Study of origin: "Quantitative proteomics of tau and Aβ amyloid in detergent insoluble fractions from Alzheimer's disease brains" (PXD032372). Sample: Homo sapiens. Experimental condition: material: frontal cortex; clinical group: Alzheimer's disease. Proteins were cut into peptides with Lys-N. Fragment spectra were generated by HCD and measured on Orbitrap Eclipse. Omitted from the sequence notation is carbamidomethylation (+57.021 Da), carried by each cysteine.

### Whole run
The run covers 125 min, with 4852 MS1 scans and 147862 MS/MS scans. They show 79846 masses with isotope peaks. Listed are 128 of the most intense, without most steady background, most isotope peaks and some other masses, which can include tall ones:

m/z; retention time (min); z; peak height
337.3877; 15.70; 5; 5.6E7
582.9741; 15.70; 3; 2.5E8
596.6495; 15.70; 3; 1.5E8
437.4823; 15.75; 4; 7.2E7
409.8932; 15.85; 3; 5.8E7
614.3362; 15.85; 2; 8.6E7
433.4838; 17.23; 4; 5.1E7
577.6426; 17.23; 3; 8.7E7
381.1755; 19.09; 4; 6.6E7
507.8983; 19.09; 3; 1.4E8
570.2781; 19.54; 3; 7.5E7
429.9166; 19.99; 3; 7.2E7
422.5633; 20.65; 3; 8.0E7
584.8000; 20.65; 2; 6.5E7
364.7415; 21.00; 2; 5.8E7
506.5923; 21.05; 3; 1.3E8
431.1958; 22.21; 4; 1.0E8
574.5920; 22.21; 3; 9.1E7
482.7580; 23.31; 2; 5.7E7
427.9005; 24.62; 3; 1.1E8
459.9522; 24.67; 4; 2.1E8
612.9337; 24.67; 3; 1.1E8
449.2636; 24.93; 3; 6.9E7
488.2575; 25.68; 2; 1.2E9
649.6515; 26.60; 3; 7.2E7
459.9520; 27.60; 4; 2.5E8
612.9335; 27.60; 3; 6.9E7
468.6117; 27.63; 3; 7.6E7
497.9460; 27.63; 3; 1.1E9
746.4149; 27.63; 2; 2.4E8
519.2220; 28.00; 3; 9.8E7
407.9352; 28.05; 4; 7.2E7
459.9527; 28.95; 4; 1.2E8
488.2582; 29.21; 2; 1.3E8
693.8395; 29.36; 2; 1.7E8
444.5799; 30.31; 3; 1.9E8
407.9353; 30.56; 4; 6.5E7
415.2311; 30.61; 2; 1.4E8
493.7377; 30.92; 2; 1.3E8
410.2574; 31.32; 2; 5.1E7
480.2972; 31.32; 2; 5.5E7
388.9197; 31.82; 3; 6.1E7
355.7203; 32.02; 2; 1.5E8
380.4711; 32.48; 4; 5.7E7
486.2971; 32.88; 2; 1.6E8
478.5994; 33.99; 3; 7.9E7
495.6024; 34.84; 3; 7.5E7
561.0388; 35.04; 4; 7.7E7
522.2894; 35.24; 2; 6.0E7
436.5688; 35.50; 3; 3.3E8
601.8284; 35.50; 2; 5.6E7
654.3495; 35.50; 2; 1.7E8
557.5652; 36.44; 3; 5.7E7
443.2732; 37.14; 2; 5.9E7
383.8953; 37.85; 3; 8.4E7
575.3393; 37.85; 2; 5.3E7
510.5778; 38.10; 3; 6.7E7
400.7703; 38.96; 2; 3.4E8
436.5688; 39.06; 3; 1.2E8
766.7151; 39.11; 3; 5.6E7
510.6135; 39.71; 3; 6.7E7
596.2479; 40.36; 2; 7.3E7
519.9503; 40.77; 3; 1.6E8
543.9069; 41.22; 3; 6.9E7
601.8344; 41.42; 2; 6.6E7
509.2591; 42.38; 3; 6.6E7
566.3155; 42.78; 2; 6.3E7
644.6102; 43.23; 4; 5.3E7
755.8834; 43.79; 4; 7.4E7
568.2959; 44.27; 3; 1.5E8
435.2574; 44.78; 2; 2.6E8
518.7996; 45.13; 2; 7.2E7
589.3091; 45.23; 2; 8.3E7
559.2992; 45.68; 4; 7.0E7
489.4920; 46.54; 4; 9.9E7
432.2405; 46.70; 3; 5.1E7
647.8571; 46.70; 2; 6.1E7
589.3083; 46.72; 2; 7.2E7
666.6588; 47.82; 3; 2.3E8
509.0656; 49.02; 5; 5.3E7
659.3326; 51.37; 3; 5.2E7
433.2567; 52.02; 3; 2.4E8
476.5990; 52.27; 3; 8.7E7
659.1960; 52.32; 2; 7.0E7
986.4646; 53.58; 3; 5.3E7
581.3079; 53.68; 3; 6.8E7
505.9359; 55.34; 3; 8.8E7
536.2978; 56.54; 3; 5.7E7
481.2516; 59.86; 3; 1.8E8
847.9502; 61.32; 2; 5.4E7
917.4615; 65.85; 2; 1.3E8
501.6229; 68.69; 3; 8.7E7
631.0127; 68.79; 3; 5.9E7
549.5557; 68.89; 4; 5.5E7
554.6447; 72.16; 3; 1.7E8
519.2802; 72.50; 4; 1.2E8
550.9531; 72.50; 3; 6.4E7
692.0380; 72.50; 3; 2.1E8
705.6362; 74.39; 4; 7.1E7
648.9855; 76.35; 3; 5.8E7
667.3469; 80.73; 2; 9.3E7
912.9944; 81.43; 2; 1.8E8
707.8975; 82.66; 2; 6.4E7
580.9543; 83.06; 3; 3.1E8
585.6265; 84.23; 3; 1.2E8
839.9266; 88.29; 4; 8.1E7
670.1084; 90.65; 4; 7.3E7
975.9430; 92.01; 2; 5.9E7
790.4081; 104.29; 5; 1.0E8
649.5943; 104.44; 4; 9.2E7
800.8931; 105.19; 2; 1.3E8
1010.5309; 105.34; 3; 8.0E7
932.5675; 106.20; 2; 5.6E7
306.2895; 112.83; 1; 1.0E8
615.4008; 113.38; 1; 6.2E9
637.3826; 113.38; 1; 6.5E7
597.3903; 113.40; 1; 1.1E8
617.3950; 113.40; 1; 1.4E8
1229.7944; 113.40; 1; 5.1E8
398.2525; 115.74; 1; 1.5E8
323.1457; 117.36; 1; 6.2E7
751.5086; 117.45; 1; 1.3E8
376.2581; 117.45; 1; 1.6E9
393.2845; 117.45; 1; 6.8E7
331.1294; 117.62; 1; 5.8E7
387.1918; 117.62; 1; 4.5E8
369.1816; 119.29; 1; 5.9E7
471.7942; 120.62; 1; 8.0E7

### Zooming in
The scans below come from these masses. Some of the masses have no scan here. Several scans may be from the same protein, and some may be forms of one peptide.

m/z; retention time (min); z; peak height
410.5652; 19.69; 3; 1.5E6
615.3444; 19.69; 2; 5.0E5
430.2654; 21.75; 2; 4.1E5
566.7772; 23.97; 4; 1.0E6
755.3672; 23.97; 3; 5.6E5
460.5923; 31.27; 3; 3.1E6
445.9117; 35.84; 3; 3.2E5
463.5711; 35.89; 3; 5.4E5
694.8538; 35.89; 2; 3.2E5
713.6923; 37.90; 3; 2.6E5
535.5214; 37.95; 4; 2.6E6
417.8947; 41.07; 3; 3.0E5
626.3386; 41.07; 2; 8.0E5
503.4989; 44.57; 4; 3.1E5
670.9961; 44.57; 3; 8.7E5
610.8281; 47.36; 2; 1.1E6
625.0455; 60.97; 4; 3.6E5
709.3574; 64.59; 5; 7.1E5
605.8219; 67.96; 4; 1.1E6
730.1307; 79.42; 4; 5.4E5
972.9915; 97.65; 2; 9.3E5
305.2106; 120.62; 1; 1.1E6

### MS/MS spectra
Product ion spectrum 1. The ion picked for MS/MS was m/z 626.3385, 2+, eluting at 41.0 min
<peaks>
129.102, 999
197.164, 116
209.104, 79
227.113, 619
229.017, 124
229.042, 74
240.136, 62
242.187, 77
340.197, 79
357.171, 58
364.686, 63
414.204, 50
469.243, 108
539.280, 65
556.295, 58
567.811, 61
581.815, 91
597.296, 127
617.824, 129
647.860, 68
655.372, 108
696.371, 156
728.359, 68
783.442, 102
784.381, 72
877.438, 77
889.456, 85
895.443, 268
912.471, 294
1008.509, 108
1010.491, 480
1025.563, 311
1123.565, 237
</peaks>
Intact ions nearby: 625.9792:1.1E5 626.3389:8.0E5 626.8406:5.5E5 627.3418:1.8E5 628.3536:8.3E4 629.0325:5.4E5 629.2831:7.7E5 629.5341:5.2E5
Match: KLDAQVQELHA (99%)
Ion assignments:
209.104  y2-H2O
227.113  y2
242.187  b2
340.197  y3
469.243  y4
539.280  b5-NH3
581.815  b10^2
597.296  y5
617.824  precursor-NH3^2
655.372  b6
696.371  y6
783.442  b7
877.438  y8-H2O
895.443  b8-NH3
912.471  b8
1010.491  y9
1025.563  b9
1123.565  y10

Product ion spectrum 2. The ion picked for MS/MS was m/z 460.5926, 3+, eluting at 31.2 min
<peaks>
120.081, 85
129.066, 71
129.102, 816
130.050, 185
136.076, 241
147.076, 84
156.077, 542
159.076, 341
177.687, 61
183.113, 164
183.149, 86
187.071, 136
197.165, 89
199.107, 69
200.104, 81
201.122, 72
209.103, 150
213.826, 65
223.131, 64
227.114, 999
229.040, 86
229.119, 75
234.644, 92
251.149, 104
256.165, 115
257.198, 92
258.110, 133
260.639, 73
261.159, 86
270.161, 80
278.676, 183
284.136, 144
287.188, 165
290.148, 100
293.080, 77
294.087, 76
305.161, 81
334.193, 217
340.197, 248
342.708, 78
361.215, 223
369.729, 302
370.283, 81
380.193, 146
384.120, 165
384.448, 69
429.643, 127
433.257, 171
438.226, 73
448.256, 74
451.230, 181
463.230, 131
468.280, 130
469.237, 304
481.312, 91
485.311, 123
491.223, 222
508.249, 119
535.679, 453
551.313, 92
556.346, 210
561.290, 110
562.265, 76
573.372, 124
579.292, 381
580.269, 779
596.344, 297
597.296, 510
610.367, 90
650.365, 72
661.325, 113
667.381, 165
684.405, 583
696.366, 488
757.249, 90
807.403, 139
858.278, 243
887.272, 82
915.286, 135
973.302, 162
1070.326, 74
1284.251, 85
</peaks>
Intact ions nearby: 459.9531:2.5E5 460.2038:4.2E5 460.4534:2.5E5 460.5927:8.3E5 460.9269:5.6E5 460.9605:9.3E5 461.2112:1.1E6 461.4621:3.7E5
Against scan 1, this peptide measures about 128.09 Da heavier. Shared peaks include scan 1's y2, y3, y4, y5 and y6. Shifted by that mass: scan 1's b2 to 370.283 (b3 here).
Match: KKLDAQVQELHA (99%)
Ion assignments:
129.102  b2^2
159.076  internal DA-CO
187.071  internal DA
200.104  internal AQ
201.122  internal LD-CO
209.103  y2-H2O
227.114  y2
229.119  internal LD
234.644  b4-NH3^2
251.149  internal LH
257.198  b2
258.110  internal QE
270.161  b5-NH3^2
278.676  b5^2
290.148  y5-H2O^2
334.193  b6-NH3^2
340.197  y3
342.708  b6^2
370.283  b3
380.193  internal ELH
451.230  y4-H2O
468.280  b4-NH3
469.237  y4
485.311  b4
508.249  internal QELH
556.346  b5
579.292  y5-H2O
580.269  y5-NH3
597.296  y5
667.381  b6-NH3
684.405  b6
696.366  y6
807.403  y7-NH3

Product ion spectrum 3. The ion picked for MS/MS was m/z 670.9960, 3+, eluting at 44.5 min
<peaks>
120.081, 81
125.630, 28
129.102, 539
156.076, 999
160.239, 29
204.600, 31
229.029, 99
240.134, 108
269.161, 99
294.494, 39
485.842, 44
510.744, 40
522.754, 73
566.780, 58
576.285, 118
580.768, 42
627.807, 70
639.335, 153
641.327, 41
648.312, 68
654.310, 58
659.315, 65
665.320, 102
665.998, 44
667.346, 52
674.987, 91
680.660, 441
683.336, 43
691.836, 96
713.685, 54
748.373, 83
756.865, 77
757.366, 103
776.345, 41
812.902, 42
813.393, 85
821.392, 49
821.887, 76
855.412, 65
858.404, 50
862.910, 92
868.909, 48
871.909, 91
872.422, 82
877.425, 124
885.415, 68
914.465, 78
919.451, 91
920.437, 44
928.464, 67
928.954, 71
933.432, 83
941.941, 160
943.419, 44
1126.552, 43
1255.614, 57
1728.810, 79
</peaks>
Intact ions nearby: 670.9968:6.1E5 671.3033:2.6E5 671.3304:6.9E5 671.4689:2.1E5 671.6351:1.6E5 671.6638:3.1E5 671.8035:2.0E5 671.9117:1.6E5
Match: KEEELQGALARGDDETLH (99%)
Ion assignments:
156.076  y1
240.134  b2-H2O
269.161  y2
627.807  y12^2
665.320  precursor-NH3^3
683.336  y13-NH3^2
691.836  y13^2
748.373  y14^2
756.865  b14^2
757.366  b6
812.902  y15^2
821.392  b15^2
821.887  b15^2+i
862.910  b16-H2O^2
868.909  y16-NH3^2
871.909  b16^2
877.425  y16^2
885.415  b8
919.451  b17-H2O^2
928.464  b17^2
933.432  y17-NH3^2
941.941  y17^2
1126.552  y10

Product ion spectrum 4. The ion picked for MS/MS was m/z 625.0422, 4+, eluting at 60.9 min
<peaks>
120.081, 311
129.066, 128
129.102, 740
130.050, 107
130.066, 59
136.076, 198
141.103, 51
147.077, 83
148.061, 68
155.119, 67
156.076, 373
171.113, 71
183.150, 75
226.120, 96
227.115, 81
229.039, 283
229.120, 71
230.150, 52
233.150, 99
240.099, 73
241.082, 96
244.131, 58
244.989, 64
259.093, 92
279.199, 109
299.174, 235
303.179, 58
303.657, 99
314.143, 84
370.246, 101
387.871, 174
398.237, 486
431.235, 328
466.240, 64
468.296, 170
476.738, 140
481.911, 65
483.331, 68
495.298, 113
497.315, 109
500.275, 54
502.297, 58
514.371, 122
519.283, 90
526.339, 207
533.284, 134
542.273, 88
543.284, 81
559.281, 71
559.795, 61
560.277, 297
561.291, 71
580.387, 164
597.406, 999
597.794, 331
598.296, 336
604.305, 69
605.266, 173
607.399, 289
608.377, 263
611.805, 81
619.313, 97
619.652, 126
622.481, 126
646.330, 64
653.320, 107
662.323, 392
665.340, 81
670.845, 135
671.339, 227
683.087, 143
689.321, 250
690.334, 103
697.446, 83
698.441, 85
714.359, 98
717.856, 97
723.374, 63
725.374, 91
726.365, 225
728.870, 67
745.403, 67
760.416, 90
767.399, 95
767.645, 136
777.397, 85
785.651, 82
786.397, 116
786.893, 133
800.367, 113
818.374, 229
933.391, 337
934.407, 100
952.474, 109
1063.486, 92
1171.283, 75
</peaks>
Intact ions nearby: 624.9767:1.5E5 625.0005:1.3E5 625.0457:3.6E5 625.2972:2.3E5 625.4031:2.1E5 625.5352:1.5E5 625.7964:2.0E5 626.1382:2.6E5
Match: KMQAHIQDLEEQLDEEEGARQ (90%)
Ion assignments:
129.066  y1-H2O
130.050  y1-NH3
147.077  y1
303.179  y2
431.235  y4
476.738  b8^2
533.284  b9^2
542.273  y5-H2O
560.277  y5
597.794  b10^2
598.296  b10^2+i
653.320  b11-H2O^2
662.323  b11^2
689.321  y6
726.365  b12^2
800.367  y7-H2O
818.374  y7
933.391  y8
952.474  b8

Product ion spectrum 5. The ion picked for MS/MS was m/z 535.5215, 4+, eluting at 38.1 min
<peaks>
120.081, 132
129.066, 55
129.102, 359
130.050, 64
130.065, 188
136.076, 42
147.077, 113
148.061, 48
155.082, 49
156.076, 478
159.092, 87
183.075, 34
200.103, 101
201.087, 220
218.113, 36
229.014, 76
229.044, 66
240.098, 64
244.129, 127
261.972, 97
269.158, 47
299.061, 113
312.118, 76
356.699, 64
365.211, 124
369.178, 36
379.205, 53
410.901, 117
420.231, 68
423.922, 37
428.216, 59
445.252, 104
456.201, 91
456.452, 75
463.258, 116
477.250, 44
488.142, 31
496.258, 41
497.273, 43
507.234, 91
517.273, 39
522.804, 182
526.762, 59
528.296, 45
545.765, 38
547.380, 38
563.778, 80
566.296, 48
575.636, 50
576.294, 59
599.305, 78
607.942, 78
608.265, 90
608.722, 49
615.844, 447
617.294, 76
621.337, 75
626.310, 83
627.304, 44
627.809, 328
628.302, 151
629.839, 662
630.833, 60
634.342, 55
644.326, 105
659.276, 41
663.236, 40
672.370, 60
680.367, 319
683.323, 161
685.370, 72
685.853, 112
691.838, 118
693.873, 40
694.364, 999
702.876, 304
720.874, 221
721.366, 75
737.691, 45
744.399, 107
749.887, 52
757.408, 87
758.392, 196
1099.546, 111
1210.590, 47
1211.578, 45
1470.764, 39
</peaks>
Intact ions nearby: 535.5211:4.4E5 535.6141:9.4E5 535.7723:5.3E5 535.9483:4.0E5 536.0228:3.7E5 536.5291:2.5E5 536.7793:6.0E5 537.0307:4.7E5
Relative to scan 3, the neutral mass is about 128.09 Da heavier. Recurring here: that scan's y1, y2, y12^2 and y13^2.
Match: KKEEELQGALARGDDETLH (99%)
Ion assignments:
129.102  b2^2
156.076  y1
269.158  y2
379.205  b6^2
428.216  internal ELQG
497.273  b4-H2O
507.234  y9^2
563.778  y10^2
599.305  y11^2
626.310  b5-H2O
627.304  b5-NH3
627.809  y12^2
628.302  y17^3
644.326  b5
683.323  y13-NH3^2
691.838  y13^2
757.408  b6

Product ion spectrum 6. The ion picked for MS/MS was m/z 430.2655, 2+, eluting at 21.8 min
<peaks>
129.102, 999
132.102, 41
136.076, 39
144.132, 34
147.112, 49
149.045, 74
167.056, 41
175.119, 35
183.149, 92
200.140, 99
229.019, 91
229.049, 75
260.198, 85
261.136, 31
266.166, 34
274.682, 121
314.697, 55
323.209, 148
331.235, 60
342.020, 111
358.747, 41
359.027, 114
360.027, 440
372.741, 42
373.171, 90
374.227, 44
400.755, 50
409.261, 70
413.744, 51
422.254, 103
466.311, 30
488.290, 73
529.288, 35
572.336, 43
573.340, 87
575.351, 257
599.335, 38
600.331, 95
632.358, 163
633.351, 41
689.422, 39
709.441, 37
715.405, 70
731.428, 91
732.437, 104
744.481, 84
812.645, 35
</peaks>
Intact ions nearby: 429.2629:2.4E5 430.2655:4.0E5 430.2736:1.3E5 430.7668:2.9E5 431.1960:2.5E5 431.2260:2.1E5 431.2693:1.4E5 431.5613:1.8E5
Match: KVTAEAKI (90%)
Ion assignments:
132.102  y1
260.198  y2
331.235  y3
529.288  b5
572.336  a6
600.331  b6
632.358  y6
731.428  y7

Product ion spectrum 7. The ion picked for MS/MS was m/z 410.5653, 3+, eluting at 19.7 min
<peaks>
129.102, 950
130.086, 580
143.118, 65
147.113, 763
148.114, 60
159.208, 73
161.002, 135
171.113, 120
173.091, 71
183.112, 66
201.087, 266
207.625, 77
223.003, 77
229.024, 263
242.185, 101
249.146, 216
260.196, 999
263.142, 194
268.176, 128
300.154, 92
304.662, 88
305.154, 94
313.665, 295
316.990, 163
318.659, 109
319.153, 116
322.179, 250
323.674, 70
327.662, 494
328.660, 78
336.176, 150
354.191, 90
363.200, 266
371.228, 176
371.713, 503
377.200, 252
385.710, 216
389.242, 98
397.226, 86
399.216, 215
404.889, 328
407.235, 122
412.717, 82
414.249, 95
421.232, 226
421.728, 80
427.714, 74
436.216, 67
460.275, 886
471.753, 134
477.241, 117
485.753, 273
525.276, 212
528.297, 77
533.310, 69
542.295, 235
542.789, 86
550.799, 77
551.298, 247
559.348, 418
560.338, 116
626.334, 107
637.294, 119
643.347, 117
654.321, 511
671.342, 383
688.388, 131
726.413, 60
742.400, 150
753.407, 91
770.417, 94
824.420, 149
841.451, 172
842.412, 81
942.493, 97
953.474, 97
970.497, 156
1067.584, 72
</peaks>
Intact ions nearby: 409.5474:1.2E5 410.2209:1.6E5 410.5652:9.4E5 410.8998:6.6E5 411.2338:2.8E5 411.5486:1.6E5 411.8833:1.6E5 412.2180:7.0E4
Match: KREQEVAELK (99%)
Ion assignments:
129.102  y1-H2O
130.086  y1-NH3
143.118  internal VA-CO
147.113  y1
148.114  y1+i
171.113  internal VA
173.091  internal AE-CO
201.087  internal AE
207.625  b3^2
242.185  y2-H2O
260.196  y2
263.142  b4-NH3^2
268.176  b2-NH3
300.154  internal EVA
327.662  b5-NH3^2
336.176  b5^2
371.228  y3-H2O
377.200  b6-NH3^2
385.710  b6^2
389.242  y3
397.226  b3-NH3
404.889  precursor-NH3^3
412.717  b7-NH3^2
414.249  b3
421.232  b7^2
460.275  y4
477.241  b8-NH3^2
485.753  b8^2
525.276  b4-NH3
542.295  b4
542.789  y9-NH3^2
551.298  y9^2
559.348  y5
643.347  a5
654.321  b5-NH3
671.342  b5
688.388  y6
770.417  b6
824.420  b7-NH3
841.451  b7
942.493  a8
953.474  b8-NH3
970.497  b8

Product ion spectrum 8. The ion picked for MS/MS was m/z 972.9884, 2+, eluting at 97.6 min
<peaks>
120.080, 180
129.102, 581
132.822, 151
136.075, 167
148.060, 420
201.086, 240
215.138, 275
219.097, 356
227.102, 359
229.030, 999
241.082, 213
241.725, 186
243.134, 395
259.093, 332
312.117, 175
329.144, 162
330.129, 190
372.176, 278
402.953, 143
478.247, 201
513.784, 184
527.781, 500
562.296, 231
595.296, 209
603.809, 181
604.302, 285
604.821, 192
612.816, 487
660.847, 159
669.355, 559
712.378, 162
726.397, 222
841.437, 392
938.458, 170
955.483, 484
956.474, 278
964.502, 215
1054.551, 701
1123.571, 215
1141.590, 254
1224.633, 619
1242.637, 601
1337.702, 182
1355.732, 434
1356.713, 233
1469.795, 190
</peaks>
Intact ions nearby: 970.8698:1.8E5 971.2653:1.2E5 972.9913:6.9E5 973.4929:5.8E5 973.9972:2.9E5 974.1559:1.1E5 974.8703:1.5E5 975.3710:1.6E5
Match: KLQNELDNVSTLLEEAE (99%)
Ion assignments:
148.060  y1
201.086  y2-H2O
215.138  internal TL
219.097  y2
241.082  internal EE-H2O
243.134  internal EL
259.093  internal EE
329.144  internal DNV
330.129  y3-H2O
372.176  internal LEE
478.247  b8^2
527.781  b9^2
562.296  b10-H2O^2
612.816  b11-H2O^2
669.355  b12-H2O^2
726.397  b13-NH3^2
841.437  b7
938.458  b8-NH3
955.483  b8
1054.551  b9
1123.571  b10-H2O
1141.590  b10
1224.633  b11-H2O
1242.637  b11
1337.702  b12-H2O
1355.732  b12

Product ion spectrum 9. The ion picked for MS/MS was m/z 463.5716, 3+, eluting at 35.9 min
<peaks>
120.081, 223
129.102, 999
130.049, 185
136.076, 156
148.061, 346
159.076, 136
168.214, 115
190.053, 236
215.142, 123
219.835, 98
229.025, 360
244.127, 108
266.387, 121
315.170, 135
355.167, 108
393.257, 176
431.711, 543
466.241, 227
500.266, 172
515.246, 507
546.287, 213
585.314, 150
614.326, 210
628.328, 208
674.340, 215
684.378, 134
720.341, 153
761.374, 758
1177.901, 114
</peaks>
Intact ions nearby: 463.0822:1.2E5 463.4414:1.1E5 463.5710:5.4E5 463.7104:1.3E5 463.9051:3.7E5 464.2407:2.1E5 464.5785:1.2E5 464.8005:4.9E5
Match: KDAEALSQRLEE (99%)
Ion assignments:
130.049  y1-H2O
148.061  y1
244.127  b2
315.170  b3
500.266  b9^2
515.246  b5
546.287  y4
628.328  b6
674.340  y5
761.374  y6

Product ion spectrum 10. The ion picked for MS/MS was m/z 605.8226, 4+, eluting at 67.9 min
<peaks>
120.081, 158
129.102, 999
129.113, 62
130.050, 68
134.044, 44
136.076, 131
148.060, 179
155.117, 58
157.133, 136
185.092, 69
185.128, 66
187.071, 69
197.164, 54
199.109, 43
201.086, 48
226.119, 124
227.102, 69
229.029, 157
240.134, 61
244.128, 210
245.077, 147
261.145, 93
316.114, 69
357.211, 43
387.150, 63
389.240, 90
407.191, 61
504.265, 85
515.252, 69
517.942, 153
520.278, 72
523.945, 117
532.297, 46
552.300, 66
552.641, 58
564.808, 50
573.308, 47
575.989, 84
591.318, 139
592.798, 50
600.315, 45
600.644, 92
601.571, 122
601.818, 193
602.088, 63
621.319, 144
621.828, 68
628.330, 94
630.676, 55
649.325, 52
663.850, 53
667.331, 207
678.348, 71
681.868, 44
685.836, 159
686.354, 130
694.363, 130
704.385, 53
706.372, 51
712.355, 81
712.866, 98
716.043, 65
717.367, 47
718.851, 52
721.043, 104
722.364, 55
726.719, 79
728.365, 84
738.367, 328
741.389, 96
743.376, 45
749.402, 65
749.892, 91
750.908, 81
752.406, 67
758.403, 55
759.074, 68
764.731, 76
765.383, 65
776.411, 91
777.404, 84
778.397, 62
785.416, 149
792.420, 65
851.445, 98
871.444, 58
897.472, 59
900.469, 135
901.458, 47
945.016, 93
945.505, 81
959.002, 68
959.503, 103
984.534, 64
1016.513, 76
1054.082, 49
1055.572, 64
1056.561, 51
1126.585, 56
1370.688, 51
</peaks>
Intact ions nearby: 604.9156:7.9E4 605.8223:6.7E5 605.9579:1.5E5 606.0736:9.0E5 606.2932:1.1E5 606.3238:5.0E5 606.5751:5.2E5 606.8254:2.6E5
Relative to scan 9, the neutral mass is about 1031.57 Da heavier. Recurring here: that scan's b2, b5, b6 and y1.
Match: KDAEALSQRLEEKALAYDKLE (99%)
Ion assignments:
129.113  immonium R
130.050  y1-H2O
136.076  immonium Y
148.060  y1
226.119  b2-H2O
227.102  b2-NH3
244.128  b2
261.145  y2
316.114  internal DAE
357.211  internal DKL
387.150  internal DAEA
389.240  y3
407.191  internal YDK
504.265  y4
515.252  b5
520.278  internal YDKL
523.945  b14^3
601.571  precursor-NH3^4
601.818  precursor-NH3^4+i
621.319  b11^2
628.330  b6
649.325  y5-H2O
667.331  y5
685.836  b12^2
738.367  y6
741.389  b13-NH3^2
749.892  b13^2
758.403  b20^3
764.731  y20^3
776.411  b14-H2O^2
785.416  b14^2
851.445  y7
945.016  y16-NH3^2
959.002  b17^2
959.503  b17^2+i
1016.513  b18^2
1370.688  b12

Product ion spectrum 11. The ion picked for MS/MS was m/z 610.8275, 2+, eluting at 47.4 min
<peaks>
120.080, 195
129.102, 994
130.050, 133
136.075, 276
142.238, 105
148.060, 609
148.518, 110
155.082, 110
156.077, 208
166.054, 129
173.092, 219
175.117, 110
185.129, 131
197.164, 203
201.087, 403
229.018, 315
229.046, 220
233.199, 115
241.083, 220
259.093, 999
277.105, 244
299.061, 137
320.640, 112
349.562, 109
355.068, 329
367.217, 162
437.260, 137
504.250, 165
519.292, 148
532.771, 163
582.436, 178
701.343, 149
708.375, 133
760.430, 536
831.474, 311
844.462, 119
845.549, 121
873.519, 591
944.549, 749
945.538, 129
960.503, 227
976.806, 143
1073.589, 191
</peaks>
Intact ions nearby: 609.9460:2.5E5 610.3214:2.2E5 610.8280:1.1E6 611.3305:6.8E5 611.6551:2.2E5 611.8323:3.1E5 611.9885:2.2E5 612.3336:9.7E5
Match: KKFDQLLAEE (99%)
Ion assignments:
120.080  immonium F
130.050  y1-H2O
148.060  y1
173.092  internal AE-CO
185.129  internal LA
201.087  internal AE
259.093  y2-H2O
277.105  y2
437.260  b7^2
519.292  b4
760.430  b6
873.519  b7
944.549  b8
1073.589  b9

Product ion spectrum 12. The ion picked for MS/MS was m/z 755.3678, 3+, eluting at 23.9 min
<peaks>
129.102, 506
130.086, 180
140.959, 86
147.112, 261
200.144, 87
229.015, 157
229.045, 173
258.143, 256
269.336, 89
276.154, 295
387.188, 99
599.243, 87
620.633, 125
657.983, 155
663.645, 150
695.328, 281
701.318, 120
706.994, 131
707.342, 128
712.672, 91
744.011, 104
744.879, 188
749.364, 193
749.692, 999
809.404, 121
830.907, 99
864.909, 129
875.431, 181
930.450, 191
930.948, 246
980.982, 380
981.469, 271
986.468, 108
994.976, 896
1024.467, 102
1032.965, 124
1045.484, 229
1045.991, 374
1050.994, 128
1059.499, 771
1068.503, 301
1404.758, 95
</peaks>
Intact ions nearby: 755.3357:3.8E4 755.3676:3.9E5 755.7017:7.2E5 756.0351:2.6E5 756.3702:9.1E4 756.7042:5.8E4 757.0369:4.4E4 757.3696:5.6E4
Match: KAQFERDLQTRDEQNEEK (99%)
Ion assignments:
129.102  y1-H2O
130.086  y1-NH3
147.112  y1
258.143  y2-H2O
276.154  y2
387.188  y3-H2O
695.328  y11^2
712.672  y17^3
744.879  b12^2
749.364  precursor-H2O^3
749.692  precursor-NH3^3
809.404  b13^2
830.907  y13^2
864.909  b14-NH3^2
875.431  b7
930.450  b15^2
930.948  b15^2+i
986.468  b16-NH3^2
994.976  b16^2
1024.467  y16-NH3^2
1032.965  y16^2
1050.994  b17-NH3^2
1059.499  b17^2
1068.503  y17^2

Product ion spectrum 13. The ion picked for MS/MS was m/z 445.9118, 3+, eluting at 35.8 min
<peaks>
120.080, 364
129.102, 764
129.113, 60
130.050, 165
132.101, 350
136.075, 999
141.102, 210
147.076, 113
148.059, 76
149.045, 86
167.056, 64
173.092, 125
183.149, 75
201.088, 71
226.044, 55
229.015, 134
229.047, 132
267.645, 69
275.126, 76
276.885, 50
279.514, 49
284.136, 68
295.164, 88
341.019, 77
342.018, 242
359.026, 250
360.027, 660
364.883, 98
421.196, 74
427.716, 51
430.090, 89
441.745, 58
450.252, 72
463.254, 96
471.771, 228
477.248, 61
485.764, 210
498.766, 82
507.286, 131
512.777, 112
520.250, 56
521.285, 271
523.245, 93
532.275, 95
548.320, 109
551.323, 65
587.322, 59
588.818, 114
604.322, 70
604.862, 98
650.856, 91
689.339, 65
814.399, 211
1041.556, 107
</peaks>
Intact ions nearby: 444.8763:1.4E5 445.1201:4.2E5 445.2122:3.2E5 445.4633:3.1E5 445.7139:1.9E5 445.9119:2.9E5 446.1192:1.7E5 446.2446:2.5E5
Match: KVLQRNCAAYL (75%); or KVIQRNCAAYL (20%)
I/L variants: identical fragment masses.
Ion assignments for the leading candidate:
129.113  immonium R
132.101  y1
136.075  immonium Y
295.164  y2
450.252  b7^2
477.248  b8-NH3^2
485.764  b8^2
512.777  b9-NH3^2
521.285  b9^2
604.322  y10^2
1041.556  b9

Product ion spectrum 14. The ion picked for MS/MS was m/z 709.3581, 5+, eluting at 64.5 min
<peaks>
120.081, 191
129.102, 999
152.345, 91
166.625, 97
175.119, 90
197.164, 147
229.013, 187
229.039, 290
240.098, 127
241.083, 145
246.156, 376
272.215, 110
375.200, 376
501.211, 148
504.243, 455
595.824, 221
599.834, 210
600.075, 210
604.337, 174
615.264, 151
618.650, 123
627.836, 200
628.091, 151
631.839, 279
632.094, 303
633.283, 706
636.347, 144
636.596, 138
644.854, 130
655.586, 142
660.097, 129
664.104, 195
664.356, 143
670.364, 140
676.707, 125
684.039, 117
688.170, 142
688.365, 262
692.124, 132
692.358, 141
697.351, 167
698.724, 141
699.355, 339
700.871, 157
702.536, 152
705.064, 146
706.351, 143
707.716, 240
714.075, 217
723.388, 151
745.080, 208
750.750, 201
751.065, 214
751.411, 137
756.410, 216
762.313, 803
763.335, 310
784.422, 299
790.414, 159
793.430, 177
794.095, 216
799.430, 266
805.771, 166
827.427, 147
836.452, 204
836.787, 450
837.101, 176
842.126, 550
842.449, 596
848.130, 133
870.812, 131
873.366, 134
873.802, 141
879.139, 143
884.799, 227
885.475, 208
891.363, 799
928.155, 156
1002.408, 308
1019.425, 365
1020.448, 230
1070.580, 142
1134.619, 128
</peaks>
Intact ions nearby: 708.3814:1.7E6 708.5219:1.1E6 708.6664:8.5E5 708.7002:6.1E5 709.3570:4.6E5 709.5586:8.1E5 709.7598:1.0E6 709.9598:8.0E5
Match: KLNLSSRIRQLEEEKNSLQEQQEEEEEAR (90%)
Ion assignments:
175.119  y1
246.156  y2
375.200  y3
501.211  y8-H2O^2
504.243  y4
615.264  y5-H2O
633.283  y5
756.410  b19^3
762.313  y6
799.430  b20^3
842.126  b21^3
873.366  y7-H2O
884.799  b22^3
891.363  y7
1002.408  y8-NH3
1019.425  y8

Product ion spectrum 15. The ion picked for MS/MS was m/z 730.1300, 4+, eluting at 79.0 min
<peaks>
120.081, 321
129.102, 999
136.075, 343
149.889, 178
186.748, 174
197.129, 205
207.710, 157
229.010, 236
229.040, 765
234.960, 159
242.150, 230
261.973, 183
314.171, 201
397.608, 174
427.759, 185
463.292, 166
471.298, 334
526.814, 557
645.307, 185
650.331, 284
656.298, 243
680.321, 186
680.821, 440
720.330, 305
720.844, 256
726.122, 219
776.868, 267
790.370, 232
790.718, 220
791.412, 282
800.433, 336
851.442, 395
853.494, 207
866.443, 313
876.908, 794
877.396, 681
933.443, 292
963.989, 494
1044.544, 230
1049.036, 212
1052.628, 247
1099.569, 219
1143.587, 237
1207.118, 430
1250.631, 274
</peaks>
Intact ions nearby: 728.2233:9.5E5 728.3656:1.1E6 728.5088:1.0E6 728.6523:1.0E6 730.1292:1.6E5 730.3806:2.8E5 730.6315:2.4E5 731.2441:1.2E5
Match: KVVRELQAQIAELQEDFESEKASRN (90%)
Ion assignments:
120.081  immonium F
314.171  internal IAE
526.814  b9^2
656.298  y11^2
720.330  y12^2
776.868  y13^2
791.412  y7
876.908  y15^2
933.443  y16^2
1052.628  b9

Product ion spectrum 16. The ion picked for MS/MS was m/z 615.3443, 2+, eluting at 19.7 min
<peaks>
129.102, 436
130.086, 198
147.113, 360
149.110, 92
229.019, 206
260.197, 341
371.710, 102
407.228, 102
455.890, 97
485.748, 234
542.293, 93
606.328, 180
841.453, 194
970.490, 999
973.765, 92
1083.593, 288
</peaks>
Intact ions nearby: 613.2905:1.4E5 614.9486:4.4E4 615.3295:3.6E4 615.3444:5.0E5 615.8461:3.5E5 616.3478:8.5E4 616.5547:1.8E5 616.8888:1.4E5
Same neutral mass as scan 7, in a different charge state and at about the same time. Shared peaks include scan 7's b7, b8, b8^2, y1 and y2.
Match: KREQEVAELK (90%)
Ion assignments:
129.102  y1-H2O
130.086  y1-NH3
147.113  y1
260.197  y2
485.748  b8^2
542.293  b9^2
841.453  b7
970.490  b8

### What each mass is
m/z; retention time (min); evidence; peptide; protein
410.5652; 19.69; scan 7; KREQEVAELK; MYH10
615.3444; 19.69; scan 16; KREQEVAELK; MYH10
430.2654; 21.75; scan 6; KVTAEAKI; MYH10 (or a close relative)
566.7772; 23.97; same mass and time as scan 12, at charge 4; KAQFERDLQTRDEQNEEK; MYH10
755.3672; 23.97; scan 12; KAQFERDLQTRDEQNEEK; MYH10
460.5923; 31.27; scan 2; KKLDAQVQELHA; MYH10
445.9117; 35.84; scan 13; KVLQRNCAAYL (I or L uncertain); MYH10 (or a close relative)
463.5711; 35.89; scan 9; KDAEALSQRLEE; MYH10
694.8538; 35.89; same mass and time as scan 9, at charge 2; KDAEALSQRLEE; MYH10
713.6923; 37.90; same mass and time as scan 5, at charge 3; KKEEELQGALARGDDETLH; MYH10
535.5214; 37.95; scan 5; KKEEELQGALARGDDETLH; MYH10
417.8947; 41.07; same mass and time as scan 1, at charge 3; KLDAQVQELHA; MYH10
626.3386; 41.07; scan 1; KLDAQVQELHA; MYH10
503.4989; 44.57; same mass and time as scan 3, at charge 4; KEEELQGALARGDDETLH; MYH10
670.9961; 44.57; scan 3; KEEELQGALARGDDETLH; MYH10
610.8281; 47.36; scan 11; KKFDQLLAEE; MYH10 (or a close relative)
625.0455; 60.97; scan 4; KMQAHIQDLEEQLDEEEGARQ; MYH10
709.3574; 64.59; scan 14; KLNLSSRIRQLEEEKNSLQEQQEEEEEAR; MYH10
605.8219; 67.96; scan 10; KDAEALSQRLEEKALAYDKLE; MYH10
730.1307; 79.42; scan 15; KVVRELQAQIAELQEDFESEKASRN; MYH10
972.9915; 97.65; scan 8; KLQNELDNVSTLLEEAE; MYH10
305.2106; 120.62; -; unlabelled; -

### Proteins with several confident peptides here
- Scans 1, 2, 3, 4, 5, 6, 7, 8, 9, 10, 11, 12, 13, 14, 15 and 16: 15 peptides of Myosin-10 (MYH10, P35580). These scans cover residues 817-827, 947-967, 973-980, 1087-1105, 1111-1135, 1171-1180, 1255-1266, 1284-1300, 1331-1359, 1399-1419, 1451-1460 and 1573-1590 of its 1976 residues. 3 of the peptides could also come from a close relative.